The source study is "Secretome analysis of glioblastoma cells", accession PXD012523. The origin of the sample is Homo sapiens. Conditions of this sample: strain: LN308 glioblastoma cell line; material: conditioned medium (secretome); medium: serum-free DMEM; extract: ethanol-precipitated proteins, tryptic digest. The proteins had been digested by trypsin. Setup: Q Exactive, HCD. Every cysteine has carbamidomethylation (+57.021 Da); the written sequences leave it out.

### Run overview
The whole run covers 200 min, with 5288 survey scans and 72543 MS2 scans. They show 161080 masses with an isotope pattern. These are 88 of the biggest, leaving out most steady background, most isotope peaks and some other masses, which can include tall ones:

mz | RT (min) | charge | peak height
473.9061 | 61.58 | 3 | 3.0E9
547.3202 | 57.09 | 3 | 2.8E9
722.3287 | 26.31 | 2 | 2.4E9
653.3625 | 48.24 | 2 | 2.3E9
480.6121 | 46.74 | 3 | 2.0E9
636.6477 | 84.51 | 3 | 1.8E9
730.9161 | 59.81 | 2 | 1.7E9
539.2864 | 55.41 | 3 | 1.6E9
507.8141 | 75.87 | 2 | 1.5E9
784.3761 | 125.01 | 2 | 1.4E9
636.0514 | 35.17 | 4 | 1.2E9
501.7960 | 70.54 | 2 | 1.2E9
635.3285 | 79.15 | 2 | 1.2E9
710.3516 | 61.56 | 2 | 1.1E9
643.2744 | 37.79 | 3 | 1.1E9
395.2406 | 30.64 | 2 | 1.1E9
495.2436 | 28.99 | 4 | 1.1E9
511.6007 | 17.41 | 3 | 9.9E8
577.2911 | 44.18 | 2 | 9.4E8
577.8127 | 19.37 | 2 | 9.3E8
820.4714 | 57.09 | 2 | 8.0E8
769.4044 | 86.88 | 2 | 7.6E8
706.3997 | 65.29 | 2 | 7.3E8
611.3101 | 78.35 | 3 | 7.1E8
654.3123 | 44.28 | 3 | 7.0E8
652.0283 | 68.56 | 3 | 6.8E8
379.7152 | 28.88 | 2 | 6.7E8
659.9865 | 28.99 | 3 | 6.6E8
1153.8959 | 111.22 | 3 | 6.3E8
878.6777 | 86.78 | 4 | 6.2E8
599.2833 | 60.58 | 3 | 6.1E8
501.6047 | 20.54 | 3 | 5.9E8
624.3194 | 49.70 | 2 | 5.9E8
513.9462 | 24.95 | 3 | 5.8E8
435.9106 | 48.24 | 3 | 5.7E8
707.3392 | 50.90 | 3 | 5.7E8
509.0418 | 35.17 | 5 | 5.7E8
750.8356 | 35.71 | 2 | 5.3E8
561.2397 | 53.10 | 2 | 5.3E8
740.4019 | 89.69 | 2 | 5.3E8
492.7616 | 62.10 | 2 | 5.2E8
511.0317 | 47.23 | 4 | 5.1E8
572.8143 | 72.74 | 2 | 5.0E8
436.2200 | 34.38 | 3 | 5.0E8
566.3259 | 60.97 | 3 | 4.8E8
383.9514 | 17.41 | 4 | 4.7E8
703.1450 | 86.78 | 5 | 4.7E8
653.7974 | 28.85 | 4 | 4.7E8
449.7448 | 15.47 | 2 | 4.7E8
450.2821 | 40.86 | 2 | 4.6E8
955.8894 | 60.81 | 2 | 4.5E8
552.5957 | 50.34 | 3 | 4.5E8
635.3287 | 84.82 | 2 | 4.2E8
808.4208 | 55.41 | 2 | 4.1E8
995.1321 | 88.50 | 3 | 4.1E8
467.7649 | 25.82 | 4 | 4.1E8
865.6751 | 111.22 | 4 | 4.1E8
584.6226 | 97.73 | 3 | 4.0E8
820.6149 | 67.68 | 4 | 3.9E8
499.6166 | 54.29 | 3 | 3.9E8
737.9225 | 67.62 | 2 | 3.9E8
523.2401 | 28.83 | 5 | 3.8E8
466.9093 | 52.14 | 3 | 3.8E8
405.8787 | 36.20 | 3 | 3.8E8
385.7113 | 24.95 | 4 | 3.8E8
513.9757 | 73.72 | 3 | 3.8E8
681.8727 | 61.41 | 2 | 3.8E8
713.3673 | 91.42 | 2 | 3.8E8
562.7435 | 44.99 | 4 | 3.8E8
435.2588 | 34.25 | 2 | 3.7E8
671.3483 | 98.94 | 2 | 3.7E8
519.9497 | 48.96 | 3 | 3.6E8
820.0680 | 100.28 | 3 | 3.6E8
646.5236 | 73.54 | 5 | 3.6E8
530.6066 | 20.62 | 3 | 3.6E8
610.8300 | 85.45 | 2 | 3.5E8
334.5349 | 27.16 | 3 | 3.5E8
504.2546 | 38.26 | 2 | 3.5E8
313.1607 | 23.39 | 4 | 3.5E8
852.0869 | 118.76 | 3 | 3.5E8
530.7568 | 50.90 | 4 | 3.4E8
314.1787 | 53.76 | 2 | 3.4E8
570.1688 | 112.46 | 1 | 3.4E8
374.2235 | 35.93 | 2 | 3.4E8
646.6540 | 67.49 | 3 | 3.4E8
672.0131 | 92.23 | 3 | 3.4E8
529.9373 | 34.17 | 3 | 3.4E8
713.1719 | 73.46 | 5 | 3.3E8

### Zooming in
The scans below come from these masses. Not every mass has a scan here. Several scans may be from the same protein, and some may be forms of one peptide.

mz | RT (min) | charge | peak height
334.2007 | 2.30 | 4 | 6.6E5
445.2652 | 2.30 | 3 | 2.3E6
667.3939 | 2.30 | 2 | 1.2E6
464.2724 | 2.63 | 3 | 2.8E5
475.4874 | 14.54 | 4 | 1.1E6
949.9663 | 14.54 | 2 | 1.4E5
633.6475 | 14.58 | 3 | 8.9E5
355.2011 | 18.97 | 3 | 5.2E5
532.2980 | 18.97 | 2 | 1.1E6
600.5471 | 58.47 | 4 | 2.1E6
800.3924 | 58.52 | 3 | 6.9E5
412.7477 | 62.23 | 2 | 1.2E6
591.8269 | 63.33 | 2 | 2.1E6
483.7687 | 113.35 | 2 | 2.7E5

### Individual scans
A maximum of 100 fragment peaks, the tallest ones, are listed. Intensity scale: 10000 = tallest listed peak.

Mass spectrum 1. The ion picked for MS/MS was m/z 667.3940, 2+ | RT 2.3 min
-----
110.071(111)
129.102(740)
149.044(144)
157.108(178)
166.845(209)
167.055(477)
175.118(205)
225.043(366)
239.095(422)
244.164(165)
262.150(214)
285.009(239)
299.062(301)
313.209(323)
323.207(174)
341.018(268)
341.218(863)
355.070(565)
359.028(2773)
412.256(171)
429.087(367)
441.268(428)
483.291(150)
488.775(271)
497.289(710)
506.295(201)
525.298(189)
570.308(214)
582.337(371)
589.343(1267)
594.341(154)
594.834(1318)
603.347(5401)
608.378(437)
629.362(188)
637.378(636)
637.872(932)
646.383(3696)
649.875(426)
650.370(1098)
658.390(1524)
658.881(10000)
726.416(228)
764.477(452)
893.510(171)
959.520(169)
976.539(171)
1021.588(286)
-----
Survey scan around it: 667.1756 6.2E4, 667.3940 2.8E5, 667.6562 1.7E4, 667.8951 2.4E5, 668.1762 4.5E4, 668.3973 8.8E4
Best candidate: RRQERPVAPPK
ID confidence: 99%
Ion assignments: y2 +PK at 244.16 | y3 +P at 341.22 | y4 +A at 412.26 | y6 +PV at 608.38 | y7 +R at 764.48 | y8 +E at 893.51 | y9 +Q at 1021.59 | y10++ +R at 589.34 | b2 +RR at 313.21 | b3 +Q at 441.27 | b4 +E at 570.31 | b5 +R at 726.42 | b8++ +PVA at 497.29 | b10++ +PP at 594.34 | y1-H2O at 129.10 | y3-H2O at 323.21 | b8-NH3 at 976.54 | b8-NH3++ at 488.78 | precursor-H2O++ at 658.39 | precursor-NH3++ at 658.88

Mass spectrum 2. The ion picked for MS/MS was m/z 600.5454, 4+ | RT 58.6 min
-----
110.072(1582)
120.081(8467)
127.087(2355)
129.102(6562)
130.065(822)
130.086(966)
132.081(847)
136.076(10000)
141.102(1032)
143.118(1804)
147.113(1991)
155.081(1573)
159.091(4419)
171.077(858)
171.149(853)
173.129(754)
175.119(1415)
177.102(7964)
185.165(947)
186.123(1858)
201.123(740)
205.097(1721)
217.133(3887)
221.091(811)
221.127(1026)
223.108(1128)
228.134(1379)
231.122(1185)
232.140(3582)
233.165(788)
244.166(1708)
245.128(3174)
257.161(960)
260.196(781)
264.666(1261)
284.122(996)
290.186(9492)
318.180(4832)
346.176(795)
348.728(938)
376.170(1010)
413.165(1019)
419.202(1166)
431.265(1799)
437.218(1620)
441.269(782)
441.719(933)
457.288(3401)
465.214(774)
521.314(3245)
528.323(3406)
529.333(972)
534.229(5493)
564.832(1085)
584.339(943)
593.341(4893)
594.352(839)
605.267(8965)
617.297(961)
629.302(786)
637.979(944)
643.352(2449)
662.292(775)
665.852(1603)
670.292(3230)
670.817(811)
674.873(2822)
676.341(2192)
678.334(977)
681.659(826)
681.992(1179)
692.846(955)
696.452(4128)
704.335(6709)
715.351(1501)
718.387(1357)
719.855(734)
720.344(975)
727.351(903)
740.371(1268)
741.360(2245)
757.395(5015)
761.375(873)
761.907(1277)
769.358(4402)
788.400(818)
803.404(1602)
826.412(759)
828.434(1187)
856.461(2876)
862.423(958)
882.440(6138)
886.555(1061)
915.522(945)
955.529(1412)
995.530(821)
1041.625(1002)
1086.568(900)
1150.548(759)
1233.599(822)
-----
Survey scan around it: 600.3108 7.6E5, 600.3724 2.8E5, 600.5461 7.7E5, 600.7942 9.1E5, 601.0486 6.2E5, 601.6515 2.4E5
Best candidate: YGPFGPEESSYGSPFTPAKRPK
ID confidence: 99%
Ion assignments: y1 +K at 147.11 | y2 +P at 244.17 | y6 at 696.45 | y6++ at 348.73 | y9 +PFT at 1041.63 | y9++ at 521.31 | y10++ +S at 564.83 | y11++ +G at 593.34 | y12++ +Y at 674.87 | y13++ +S at 718.39 | y14++ +S at 761.91 | b2 +YG at 221.09 | b4 +PF at 465.21 | y1-H2O at 129.10 | y1-NH3 at 130.09 | y11-H2O++ at 584.34 | y16-NH3++ at 882.44 | a4 at 437.22 | internal-GPE at 284.12 | internal-PFT at 346.18 | internal-GPEE at 413.17 | imm F at 120.08 | imm Y at 136.08

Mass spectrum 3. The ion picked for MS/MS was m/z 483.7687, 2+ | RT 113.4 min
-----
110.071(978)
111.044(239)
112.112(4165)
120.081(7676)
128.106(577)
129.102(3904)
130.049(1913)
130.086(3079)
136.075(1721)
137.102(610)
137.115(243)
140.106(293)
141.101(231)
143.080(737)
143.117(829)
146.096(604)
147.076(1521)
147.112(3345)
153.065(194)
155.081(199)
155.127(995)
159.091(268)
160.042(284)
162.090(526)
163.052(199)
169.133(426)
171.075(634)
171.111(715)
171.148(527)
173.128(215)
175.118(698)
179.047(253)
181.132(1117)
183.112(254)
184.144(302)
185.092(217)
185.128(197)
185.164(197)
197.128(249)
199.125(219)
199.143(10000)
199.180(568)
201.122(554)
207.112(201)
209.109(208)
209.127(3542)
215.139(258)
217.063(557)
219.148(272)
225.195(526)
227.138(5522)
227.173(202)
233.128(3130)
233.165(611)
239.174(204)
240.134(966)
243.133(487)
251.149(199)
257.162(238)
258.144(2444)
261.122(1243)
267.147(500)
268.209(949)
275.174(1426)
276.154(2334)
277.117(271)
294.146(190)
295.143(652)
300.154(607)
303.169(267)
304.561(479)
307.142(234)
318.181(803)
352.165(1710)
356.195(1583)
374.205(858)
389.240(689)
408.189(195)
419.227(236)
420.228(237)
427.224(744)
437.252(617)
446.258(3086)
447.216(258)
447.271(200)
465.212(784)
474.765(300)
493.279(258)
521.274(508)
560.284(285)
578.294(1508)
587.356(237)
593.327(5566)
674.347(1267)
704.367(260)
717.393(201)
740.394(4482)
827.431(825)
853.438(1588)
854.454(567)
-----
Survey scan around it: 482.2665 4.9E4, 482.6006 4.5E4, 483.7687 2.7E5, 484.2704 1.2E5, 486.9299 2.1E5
Best candidate: [Delta:H(2)C(2)]-LSFFGLEK
ID confidence: 85%
Ion assignments: y1 +K at 147.11 | y2 +E at 276.15 | y3 +L at 389.24 | y4 +G at 446.26 | y5 +F at 593.33 | y6 +F at 740.39 | y7 +S at 827.43 | b1 +[Delta:H(2)C(2)]-L at 140.11 | b2 +S at 227.14 | b3 +F at 374.21 | b4 +F at 521.27 | b5 +G at 578.29 | y1-H2O at 129.10 | y1-NH3 at 130.09 | y2-H2O at 258.14 | b2-H2O at 209.13 | b3-H2O at 356.20 | b5-H2O at 560.28 | a1 at 112.11 | a2 at 199.14 | a4 at 493.28 | precursor-H2O++ at 474.77 | internal-GL-CO at 143.12 | internal-GL at 171.11 | internal-LE-CO at 215.14 | internal-LE at 243.13 | internal-FF-CO at 267.15 | internal-FF at 295.14 | internal-GLE at 300.15 | internal-FGL at 318.18 | internal-FFG at 352.17 | imm F at 120.08

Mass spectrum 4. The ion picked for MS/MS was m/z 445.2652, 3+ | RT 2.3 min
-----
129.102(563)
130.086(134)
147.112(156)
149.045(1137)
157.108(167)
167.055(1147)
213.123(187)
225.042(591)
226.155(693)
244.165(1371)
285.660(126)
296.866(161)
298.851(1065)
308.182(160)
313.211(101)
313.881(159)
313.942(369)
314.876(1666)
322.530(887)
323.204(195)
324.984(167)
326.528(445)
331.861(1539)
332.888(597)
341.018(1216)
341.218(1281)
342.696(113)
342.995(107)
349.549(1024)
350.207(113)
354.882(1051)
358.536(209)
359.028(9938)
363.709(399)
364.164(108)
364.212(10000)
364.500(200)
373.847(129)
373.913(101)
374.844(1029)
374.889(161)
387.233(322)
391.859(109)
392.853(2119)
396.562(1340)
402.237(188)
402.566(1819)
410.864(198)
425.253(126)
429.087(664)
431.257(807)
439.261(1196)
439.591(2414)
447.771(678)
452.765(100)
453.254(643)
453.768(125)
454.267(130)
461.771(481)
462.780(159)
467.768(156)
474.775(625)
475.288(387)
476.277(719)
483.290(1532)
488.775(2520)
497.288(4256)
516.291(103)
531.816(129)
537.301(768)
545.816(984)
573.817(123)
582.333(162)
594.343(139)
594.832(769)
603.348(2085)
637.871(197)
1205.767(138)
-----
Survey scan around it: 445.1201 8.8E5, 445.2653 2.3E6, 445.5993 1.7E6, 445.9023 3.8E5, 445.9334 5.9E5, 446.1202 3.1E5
Same neutral mass as scan 1, in a different charge state and at about the same time. Recurring here: that scan's b2, b8++, b10++, y2 and y3.
Best candidate: RRQERPVAPPK
ID confidence: 99%
Ion assignments: y1 +K at 147.11 | y2 +P at 244.17 | y3 +P at 341.22 | b2 +RR at 313.21 | b2++ at 157.11 | b4++ +QE at 285.66 | b5++ +R at 363.71 | b7++ +PV at 461.77 | b8++ +A at 497.29 | b9++ +P at 545.82 | b10++ +P at 594.34 | y1-H2O at 129.10 | y1-NH3 at 130.09 | y2-H2O at 226.16 | b7-H2O++ at 452.77 | b7-NH3++ at 453.25 | b8-NH3++ at 488.78 | b9-NH3++ at 537.30 | precursor-H2O+++ at 439.26 | precursor-NH3+++ at 439.59

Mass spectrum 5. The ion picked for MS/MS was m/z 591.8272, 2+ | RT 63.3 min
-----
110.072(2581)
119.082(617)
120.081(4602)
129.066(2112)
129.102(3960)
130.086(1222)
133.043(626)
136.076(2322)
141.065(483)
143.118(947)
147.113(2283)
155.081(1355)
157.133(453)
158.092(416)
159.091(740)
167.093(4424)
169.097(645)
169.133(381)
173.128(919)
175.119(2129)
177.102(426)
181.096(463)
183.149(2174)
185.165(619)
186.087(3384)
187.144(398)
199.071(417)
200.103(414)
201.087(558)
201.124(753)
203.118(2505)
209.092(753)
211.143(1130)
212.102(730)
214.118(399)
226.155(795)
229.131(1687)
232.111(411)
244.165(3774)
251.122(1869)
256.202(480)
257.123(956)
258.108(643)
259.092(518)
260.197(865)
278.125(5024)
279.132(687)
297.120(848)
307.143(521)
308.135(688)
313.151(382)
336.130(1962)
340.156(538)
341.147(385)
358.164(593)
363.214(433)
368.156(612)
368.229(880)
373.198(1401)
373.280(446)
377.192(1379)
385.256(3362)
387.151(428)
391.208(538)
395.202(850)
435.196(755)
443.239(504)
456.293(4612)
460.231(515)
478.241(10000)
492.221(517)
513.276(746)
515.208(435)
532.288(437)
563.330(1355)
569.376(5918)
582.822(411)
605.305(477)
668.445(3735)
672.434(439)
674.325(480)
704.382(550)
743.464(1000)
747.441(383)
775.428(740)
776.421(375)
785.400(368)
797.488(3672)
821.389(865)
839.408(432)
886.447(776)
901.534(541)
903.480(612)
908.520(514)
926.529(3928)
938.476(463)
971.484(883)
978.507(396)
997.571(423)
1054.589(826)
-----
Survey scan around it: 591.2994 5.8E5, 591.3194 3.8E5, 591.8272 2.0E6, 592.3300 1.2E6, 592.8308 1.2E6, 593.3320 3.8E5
Best candidate: GAGAEEVLAPLR
ID confidence: 99%
Ion assignments: y1 +R at 175.12 | y3 +PL at 385.26 | y4 +A at 456.29 | y5 +L at 569.38 | y6 +V at 668.45 | y7 +E at 797.49 | y8 +E at 926.53 | y9 +A at 997.57 | y10 +G at 1054.59 | b2 +GA at 129.07 | b3 +G at 186.09 | b4 +A at 257.12 | b6 +EE at 515.21 | y3-NH3 at 368.23 | y8-H2O at 908.52 | b5-H2O at 368.16 | a3 at 158.09 | a4 at 229.13 | precursor-H2O++ at 582.82 | internal-AGA at 200.10 | internal-GAE at 258.11 | internal-GAEE at 387.15

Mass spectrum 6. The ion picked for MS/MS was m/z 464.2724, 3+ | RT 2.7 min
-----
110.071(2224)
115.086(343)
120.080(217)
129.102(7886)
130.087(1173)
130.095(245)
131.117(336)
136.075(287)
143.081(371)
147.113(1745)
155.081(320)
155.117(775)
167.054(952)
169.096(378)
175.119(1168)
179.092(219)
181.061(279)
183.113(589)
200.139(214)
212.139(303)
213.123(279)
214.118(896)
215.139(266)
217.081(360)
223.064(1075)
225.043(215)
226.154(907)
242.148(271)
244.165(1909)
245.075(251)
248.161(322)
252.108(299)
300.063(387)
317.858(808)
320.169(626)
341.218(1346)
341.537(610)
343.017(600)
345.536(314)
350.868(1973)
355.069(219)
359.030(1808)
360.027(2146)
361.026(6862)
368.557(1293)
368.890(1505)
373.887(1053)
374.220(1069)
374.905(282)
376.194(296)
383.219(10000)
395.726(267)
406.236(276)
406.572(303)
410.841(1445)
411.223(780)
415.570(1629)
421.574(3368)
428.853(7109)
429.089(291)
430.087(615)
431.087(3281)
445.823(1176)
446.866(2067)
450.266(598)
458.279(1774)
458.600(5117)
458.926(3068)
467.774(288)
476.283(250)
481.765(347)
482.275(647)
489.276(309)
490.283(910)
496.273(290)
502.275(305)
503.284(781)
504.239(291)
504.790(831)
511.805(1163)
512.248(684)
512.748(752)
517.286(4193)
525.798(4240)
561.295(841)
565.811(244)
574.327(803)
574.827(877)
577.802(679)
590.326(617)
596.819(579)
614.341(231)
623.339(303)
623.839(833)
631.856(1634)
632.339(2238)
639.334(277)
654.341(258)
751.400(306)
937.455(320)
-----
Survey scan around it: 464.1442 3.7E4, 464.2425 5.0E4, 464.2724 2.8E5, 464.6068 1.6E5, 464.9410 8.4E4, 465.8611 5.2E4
Best candidate: not identified

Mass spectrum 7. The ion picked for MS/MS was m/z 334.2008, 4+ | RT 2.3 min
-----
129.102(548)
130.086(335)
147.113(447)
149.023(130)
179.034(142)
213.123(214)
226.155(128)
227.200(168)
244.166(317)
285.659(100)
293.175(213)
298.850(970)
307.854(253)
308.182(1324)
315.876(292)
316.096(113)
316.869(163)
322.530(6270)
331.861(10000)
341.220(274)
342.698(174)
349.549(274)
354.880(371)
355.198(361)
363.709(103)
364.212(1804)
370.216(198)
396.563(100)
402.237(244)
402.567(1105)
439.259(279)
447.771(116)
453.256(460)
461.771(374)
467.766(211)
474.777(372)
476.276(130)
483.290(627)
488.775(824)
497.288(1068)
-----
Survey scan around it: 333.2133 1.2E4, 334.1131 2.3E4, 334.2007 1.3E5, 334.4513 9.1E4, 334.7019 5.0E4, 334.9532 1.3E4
The same neutral mass as scan 4, at another charge and at about the same time. The peaks in common include scan 4's b4++, b5++, b7++, b8++, y1, y2 and y3.
Best candidate: RRQERPVAPPK
ID confidence: 99%
Ion assignments: y1 +K at 147.11 | y2 +P at 244.17 | y3 +P at 341.22 | b4++ at 285.66 | b5++ +R at 363.71 | b7++ +PV at 461.77 | b7+++ at 308.18 | b8++ +A at 497.29 | b8+++ at 331.86 | b9+++ +P at 364.21 | b10+++ +P at 396.56 | y1-H2O at 129.10 | y1-NH3 at 130.09 | y2-H2O at 226.16 | b5-NH3++ at 355.20 | b7-NH3++ at 453.26 | b8-NH3++ at 488.78

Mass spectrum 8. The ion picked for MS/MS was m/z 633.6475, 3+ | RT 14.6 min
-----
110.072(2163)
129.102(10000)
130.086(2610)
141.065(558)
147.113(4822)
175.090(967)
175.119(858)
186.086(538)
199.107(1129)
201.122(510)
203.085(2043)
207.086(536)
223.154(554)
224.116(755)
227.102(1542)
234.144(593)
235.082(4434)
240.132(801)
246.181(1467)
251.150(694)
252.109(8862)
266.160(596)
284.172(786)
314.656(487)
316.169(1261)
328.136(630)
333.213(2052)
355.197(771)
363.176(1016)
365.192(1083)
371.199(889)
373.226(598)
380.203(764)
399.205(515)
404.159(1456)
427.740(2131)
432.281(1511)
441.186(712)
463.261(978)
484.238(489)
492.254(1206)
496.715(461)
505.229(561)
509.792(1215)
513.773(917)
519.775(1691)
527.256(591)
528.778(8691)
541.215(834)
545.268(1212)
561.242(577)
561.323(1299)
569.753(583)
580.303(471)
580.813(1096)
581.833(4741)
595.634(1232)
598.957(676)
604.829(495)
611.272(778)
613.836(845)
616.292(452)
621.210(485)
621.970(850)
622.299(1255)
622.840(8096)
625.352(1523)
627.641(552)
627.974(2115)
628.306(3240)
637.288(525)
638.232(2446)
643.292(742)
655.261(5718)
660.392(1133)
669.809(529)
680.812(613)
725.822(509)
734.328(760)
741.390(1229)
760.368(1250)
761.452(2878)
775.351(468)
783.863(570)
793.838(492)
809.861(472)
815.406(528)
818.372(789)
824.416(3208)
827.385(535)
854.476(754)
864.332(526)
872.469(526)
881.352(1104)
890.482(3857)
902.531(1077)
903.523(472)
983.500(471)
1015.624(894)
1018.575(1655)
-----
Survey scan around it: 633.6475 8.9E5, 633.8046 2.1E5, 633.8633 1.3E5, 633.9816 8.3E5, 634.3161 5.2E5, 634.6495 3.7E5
Best candidate: NHKCDPEKETVEVSVK
ID confidence: 99%
Ion assignments: y1 +K at 147.11 | y2 +V at 246.18 | y3 +S at 333.21 | y4 +V at 432.28 | y5 +E at 561.32 | y6 +V at 660.39 | y8 +ET at 890.48 | y9 +K at 1018.58 | y9++ at 509.79 | y11++ +PE at 622.84 | y13++ +CD at 760.37 | y14++ +K at 824.42 | y15+++ +H at 595.63 | b2 +NH at 252.11 | b3 +K at 380.20 | b5 +CD at 655.26 | b5++ at 328.14 | b7 +PE at 881.35 | b7++ at 441.19 | b8++ +K at 505.23 | b9++ +E at 569.75 | b11++ +TV at 669.81 | b12++ +E at 734.33 | b13++ +V at 783.86 | b14++ +S at 827.39 | y1-H2O at 129.10 | y1-NH3 at 130.09 | y8-H2O at 872.47 | y11-H2O++ at 613.84 | y14-H2O++ at 815.41 | b2-NH3 at 235.08 | b3-NH3 at 363.18 | b5-NH3 at 638.23 | b7-NH3 at 864.33 | b8-NH3++ at 496.72 | b9-NH3++ at 561.24 | b10-H2O++ at 611.27 | b12-NH3++ at 725.82 | b13-NH3++ at 775.35 | b14-H2O++ at 818.37 | a2 at 224.12 | precursor-H2O+++ at 627.64 | precursor-NH3+++ at 627.97 | internal-PE-CO at 199.11 | internal-TV at 201.12 | internal-PE at 227.10 | internal-HK at 266.16 | internal-PEK at 355.20 | internal-KCD at 404.16 | internal-PEKE at 484.24 | internal-HKCD at 541.22 | imm H at 110.07 | precursor-NH3+++ M+1 at 628.31

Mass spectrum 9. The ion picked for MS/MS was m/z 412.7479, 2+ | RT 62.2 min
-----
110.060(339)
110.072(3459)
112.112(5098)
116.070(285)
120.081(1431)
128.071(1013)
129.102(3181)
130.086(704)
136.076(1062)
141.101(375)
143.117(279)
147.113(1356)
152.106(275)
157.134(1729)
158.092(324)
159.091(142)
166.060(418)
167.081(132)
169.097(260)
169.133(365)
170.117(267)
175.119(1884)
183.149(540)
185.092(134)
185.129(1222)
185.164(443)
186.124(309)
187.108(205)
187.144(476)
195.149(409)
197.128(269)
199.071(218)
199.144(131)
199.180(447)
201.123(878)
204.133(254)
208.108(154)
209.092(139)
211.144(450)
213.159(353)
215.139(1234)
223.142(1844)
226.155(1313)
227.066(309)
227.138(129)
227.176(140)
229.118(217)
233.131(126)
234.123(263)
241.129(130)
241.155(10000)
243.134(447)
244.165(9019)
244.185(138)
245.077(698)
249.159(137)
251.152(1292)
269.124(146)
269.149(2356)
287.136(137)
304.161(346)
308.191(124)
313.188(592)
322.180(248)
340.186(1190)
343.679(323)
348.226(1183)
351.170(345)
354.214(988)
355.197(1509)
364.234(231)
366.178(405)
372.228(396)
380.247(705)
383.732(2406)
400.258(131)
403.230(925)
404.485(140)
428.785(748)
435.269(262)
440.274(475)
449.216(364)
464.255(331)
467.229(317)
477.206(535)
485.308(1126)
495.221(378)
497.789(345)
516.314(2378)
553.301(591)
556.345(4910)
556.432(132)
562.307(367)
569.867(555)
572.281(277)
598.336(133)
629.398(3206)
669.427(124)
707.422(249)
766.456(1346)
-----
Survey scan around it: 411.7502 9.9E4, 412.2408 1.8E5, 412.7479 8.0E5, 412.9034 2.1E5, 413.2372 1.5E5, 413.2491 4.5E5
Best candidate: [Delta:H(2)C(2)]-ELALQPK
ID confidence: 90%
Ion assignments: y1 +K at 147.11 | y2 +P at 244.17 | y3 +Q at 372.23 | y4 +L at 485.31 | y5 +A at 556.35 | y6 +L at 669.43 | b2 +[Delta:H(2)C(2)]-EL at 269.15 | b3 +A at 340.19 | y1-H2O at 129.10 | y1-NH3 at 130.09 | y2-H2O at 226.16 | y2-NH3 at 227.14 | y3-H2O at 354.21 | y3-NH3 at 355.20 | b3-H2O at 322.18 | a1 at 128.07 | a2 at 241.16 | internal-ALQ at 313.19

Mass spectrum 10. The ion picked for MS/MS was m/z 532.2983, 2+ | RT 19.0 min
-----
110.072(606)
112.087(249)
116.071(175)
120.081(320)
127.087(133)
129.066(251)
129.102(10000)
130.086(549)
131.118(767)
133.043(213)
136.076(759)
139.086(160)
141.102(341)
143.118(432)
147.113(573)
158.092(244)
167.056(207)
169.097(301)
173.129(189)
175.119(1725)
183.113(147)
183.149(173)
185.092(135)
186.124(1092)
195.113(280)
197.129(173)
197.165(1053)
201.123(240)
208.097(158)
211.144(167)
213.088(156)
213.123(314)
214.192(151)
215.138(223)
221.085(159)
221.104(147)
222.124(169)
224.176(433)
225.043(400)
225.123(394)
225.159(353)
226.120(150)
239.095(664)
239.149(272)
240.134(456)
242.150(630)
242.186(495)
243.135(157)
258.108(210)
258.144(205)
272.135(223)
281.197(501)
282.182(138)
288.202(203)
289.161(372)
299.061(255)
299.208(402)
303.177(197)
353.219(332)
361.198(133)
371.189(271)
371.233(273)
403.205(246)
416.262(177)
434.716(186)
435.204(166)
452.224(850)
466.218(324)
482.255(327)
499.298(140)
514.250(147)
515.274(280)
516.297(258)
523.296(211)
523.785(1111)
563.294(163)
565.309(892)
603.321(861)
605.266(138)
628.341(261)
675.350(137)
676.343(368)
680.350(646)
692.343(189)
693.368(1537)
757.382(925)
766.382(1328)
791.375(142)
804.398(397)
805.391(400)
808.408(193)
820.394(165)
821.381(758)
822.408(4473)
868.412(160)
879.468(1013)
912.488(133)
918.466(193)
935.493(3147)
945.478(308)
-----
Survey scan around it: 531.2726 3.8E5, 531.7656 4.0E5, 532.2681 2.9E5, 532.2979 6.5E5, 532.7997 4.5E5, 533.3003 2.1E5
Best candidate: KLEQLYNR
ID confidence: 99%
Ion assignments: y1 +R at 175.12 | y2 +N at 289.16 | y3 +Y at 452.22 | y4 +L at 565.31 | y5 +Q at 693.37 | y6 +E at 822.41 | y7 +L at 935.49 | b2 +KL at 242.19 | y1-NH3 at 158.09 | y2-NH3 at 272.14 | y5-NH3 at 676.34 | y6-H2O at 804.40 | y6-NH3 at 805.39 | y7-NH3 at 918.47 | b2-H2O at 224.18 | b2-NH3 at 225.16 | b3-H2O at 353.22 | a2 at 214.19 | precursor-H2O++ at 523.30 | precursor-NH3++ at 523.79 | internal-LEQ at 371.19 | imm R-NH3 at 112.09 | imm Y at 136.08

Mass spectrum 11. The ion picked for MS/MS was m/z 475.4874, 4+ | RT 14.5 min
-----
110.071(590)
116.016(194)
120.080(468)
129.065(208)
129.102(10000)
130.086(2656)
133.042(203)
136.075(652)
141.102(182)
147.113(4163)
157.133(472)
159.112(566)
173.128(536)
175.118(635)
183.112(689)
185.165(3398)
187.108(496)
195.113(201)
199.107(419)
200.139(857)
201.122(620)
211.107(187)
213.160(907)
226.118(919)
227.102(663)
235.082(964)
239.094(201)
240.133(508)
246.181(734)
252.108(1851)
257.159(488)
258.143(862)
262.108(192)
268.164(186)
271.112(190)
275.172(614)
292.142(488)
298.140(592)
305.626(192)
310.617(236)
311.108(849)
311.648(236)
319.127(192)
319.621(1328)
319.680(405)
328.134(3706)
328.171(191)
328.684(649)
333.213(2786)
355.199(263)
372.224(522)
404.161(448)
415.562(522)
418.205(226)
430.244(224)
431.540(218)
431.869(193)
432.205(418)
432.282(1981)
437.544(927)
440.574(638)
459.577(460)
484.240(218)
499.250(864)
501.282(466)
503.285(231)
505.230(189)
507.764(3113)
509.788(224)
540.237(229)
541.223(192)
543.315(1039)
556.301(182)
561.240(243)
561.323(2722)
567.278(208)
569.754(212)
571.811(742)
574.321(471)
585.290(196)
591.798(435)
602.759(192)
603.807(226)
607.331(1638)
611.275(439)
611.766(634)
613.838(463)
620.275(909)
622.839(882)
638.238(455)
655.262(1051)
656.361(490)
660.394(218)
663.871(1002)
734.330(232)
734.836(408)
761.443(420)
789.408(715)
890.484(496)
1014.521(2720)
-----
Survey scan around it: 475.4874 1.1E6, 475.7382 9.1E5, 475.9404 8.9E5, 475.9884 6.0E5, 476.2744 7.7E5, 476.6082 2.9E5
Same neutral mass as scan 8, in a different charge state and at about the same time. Shared peaks include that scan's y2, y3, y4, y5, y6, y8, y9++ and y11++.
Best candidate: NHKCDPEKETVEVSVK
ID confidence: 99%
Ion assignments: y1 +K at 147.11 | y2 +V at 246.18 | y3 +S at 333.21 | y4 +V at 432.28 | y5 +E at 561.32 | y6 +V at 660.39 | y7 +T at 761.44 | y8 +E at 890.48 | y9++ +K at 509.79 | y11++ +PE at 622.84 | y11+++ at 415.56 | b2 +NH at 252.11 | b4 +KC at 540.24 | b5 +D at 655.26 | b5++ at 328.13 | b8++ +PEK at 505.23 | b9++ +E at 569.75 | b10++ +T at 620.28 | b12++ +VE at 734.33 | y1-H2O at 129.10 | y1-NH3 at 130.09 | y5-H2O at 543.32 | y9-NH3++ at 501.28 | y11-H2O++ at 613.84 | b2-NH3 at 235.08 | b4-NH3++ at 262.11 | b5-NH3 at 638.24 | b5-H2O++ at 319.13 | b5-NH3++ at 319.62 | b9-NH3++ at 561.24 | b10-H2O++ at 611.28 | b10-NH3++ at 611.77 | internal-VS-CO at 159.11 | internal-TV-CO at 173.13 | internal-TV-H2O at 183.11 | internal-VS at 187.11 | internal-PE-CO at 199.11 | internal-TV at 201.12 | internal-PE at 227.10 | internal-EK-H2O at 240.13 | internal-EK at 258.14 | internal-PEK at 355.20 | internal-KCD at 404.16 | internal-PEKE at 484.24 | internal-HKCD at 541.22 | internal-PEKET at 585.29 | imm H at 110.07 | imm C(cam) at 133.04 | b12++ M+1 at 734.84
Apparently also in the isolation window: VLAKPQNTAEVQK, 3+, precursor 475.94. Ions: b2 at 213.16 | y2 at 275.17 | y4 at 503.29 | y5 at 574.32 | y7 at 789.41 | y9 at 1014.52

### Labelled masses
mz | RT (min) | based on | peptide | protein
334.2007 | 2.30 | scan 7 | RRQERPVAPPK | ENPP2
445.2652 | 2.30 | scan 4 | RRQERPVAPPK | ENPP2
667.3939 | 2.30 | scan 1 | RRQERPVAPPK | ENPP2
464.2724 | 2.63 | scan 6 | unknown | -
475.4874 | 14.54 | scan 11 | NHKCDPEKETVEVSVK | SLC39A10
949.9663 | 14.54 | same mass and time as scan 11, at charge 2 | NHKCDPEKETVEVSVK | SLC39A10
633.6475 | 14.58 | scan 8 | NHKCDPEKETVEVSVK | SLC39A10
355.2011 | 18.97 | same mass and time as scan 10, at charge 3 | KLEQLYNR | DCUN1D1
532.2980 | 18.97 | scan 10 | KLEQLYNR | DCUN1D1
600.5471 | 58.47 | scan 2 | YGPFGPEESSYGSPFTPAKRPK | ENPP2
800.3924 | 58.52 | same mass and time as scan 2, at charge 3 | YGPFGPEESSYGSPFTPAKRPK | ENPP2
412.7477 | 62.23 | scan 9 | [Delta:H(2)C(2)]-ELALQPK | GARS1
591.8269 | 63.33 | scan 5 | GAGAEEVLAPLR | GARS1
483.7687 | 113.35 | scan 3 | [Delta:H(2)C(2)]-LSFFGLEK | SLC39A10

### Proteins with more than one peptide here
- Scans 1, 2, 4 and 7: 2 peptides of Isoform 2 of Autotaxin (ENPP2, Q13822-2). These scans cover residues 318-339 and 346-356 of its 915 residues.
- Scans 3, 8 and 11: 2 peptides of Zinc transporter ZIP10 (SLC39A10, Q9ULF5). These scans cover residues 77-84 and 150-165 of its 831 residues.
- Scans 5 and 9: 2 peptides of Glycine--tRNA ligase (GARS1, P41250). These scans cover residues 57-68 and 109-115 of its 739 residues.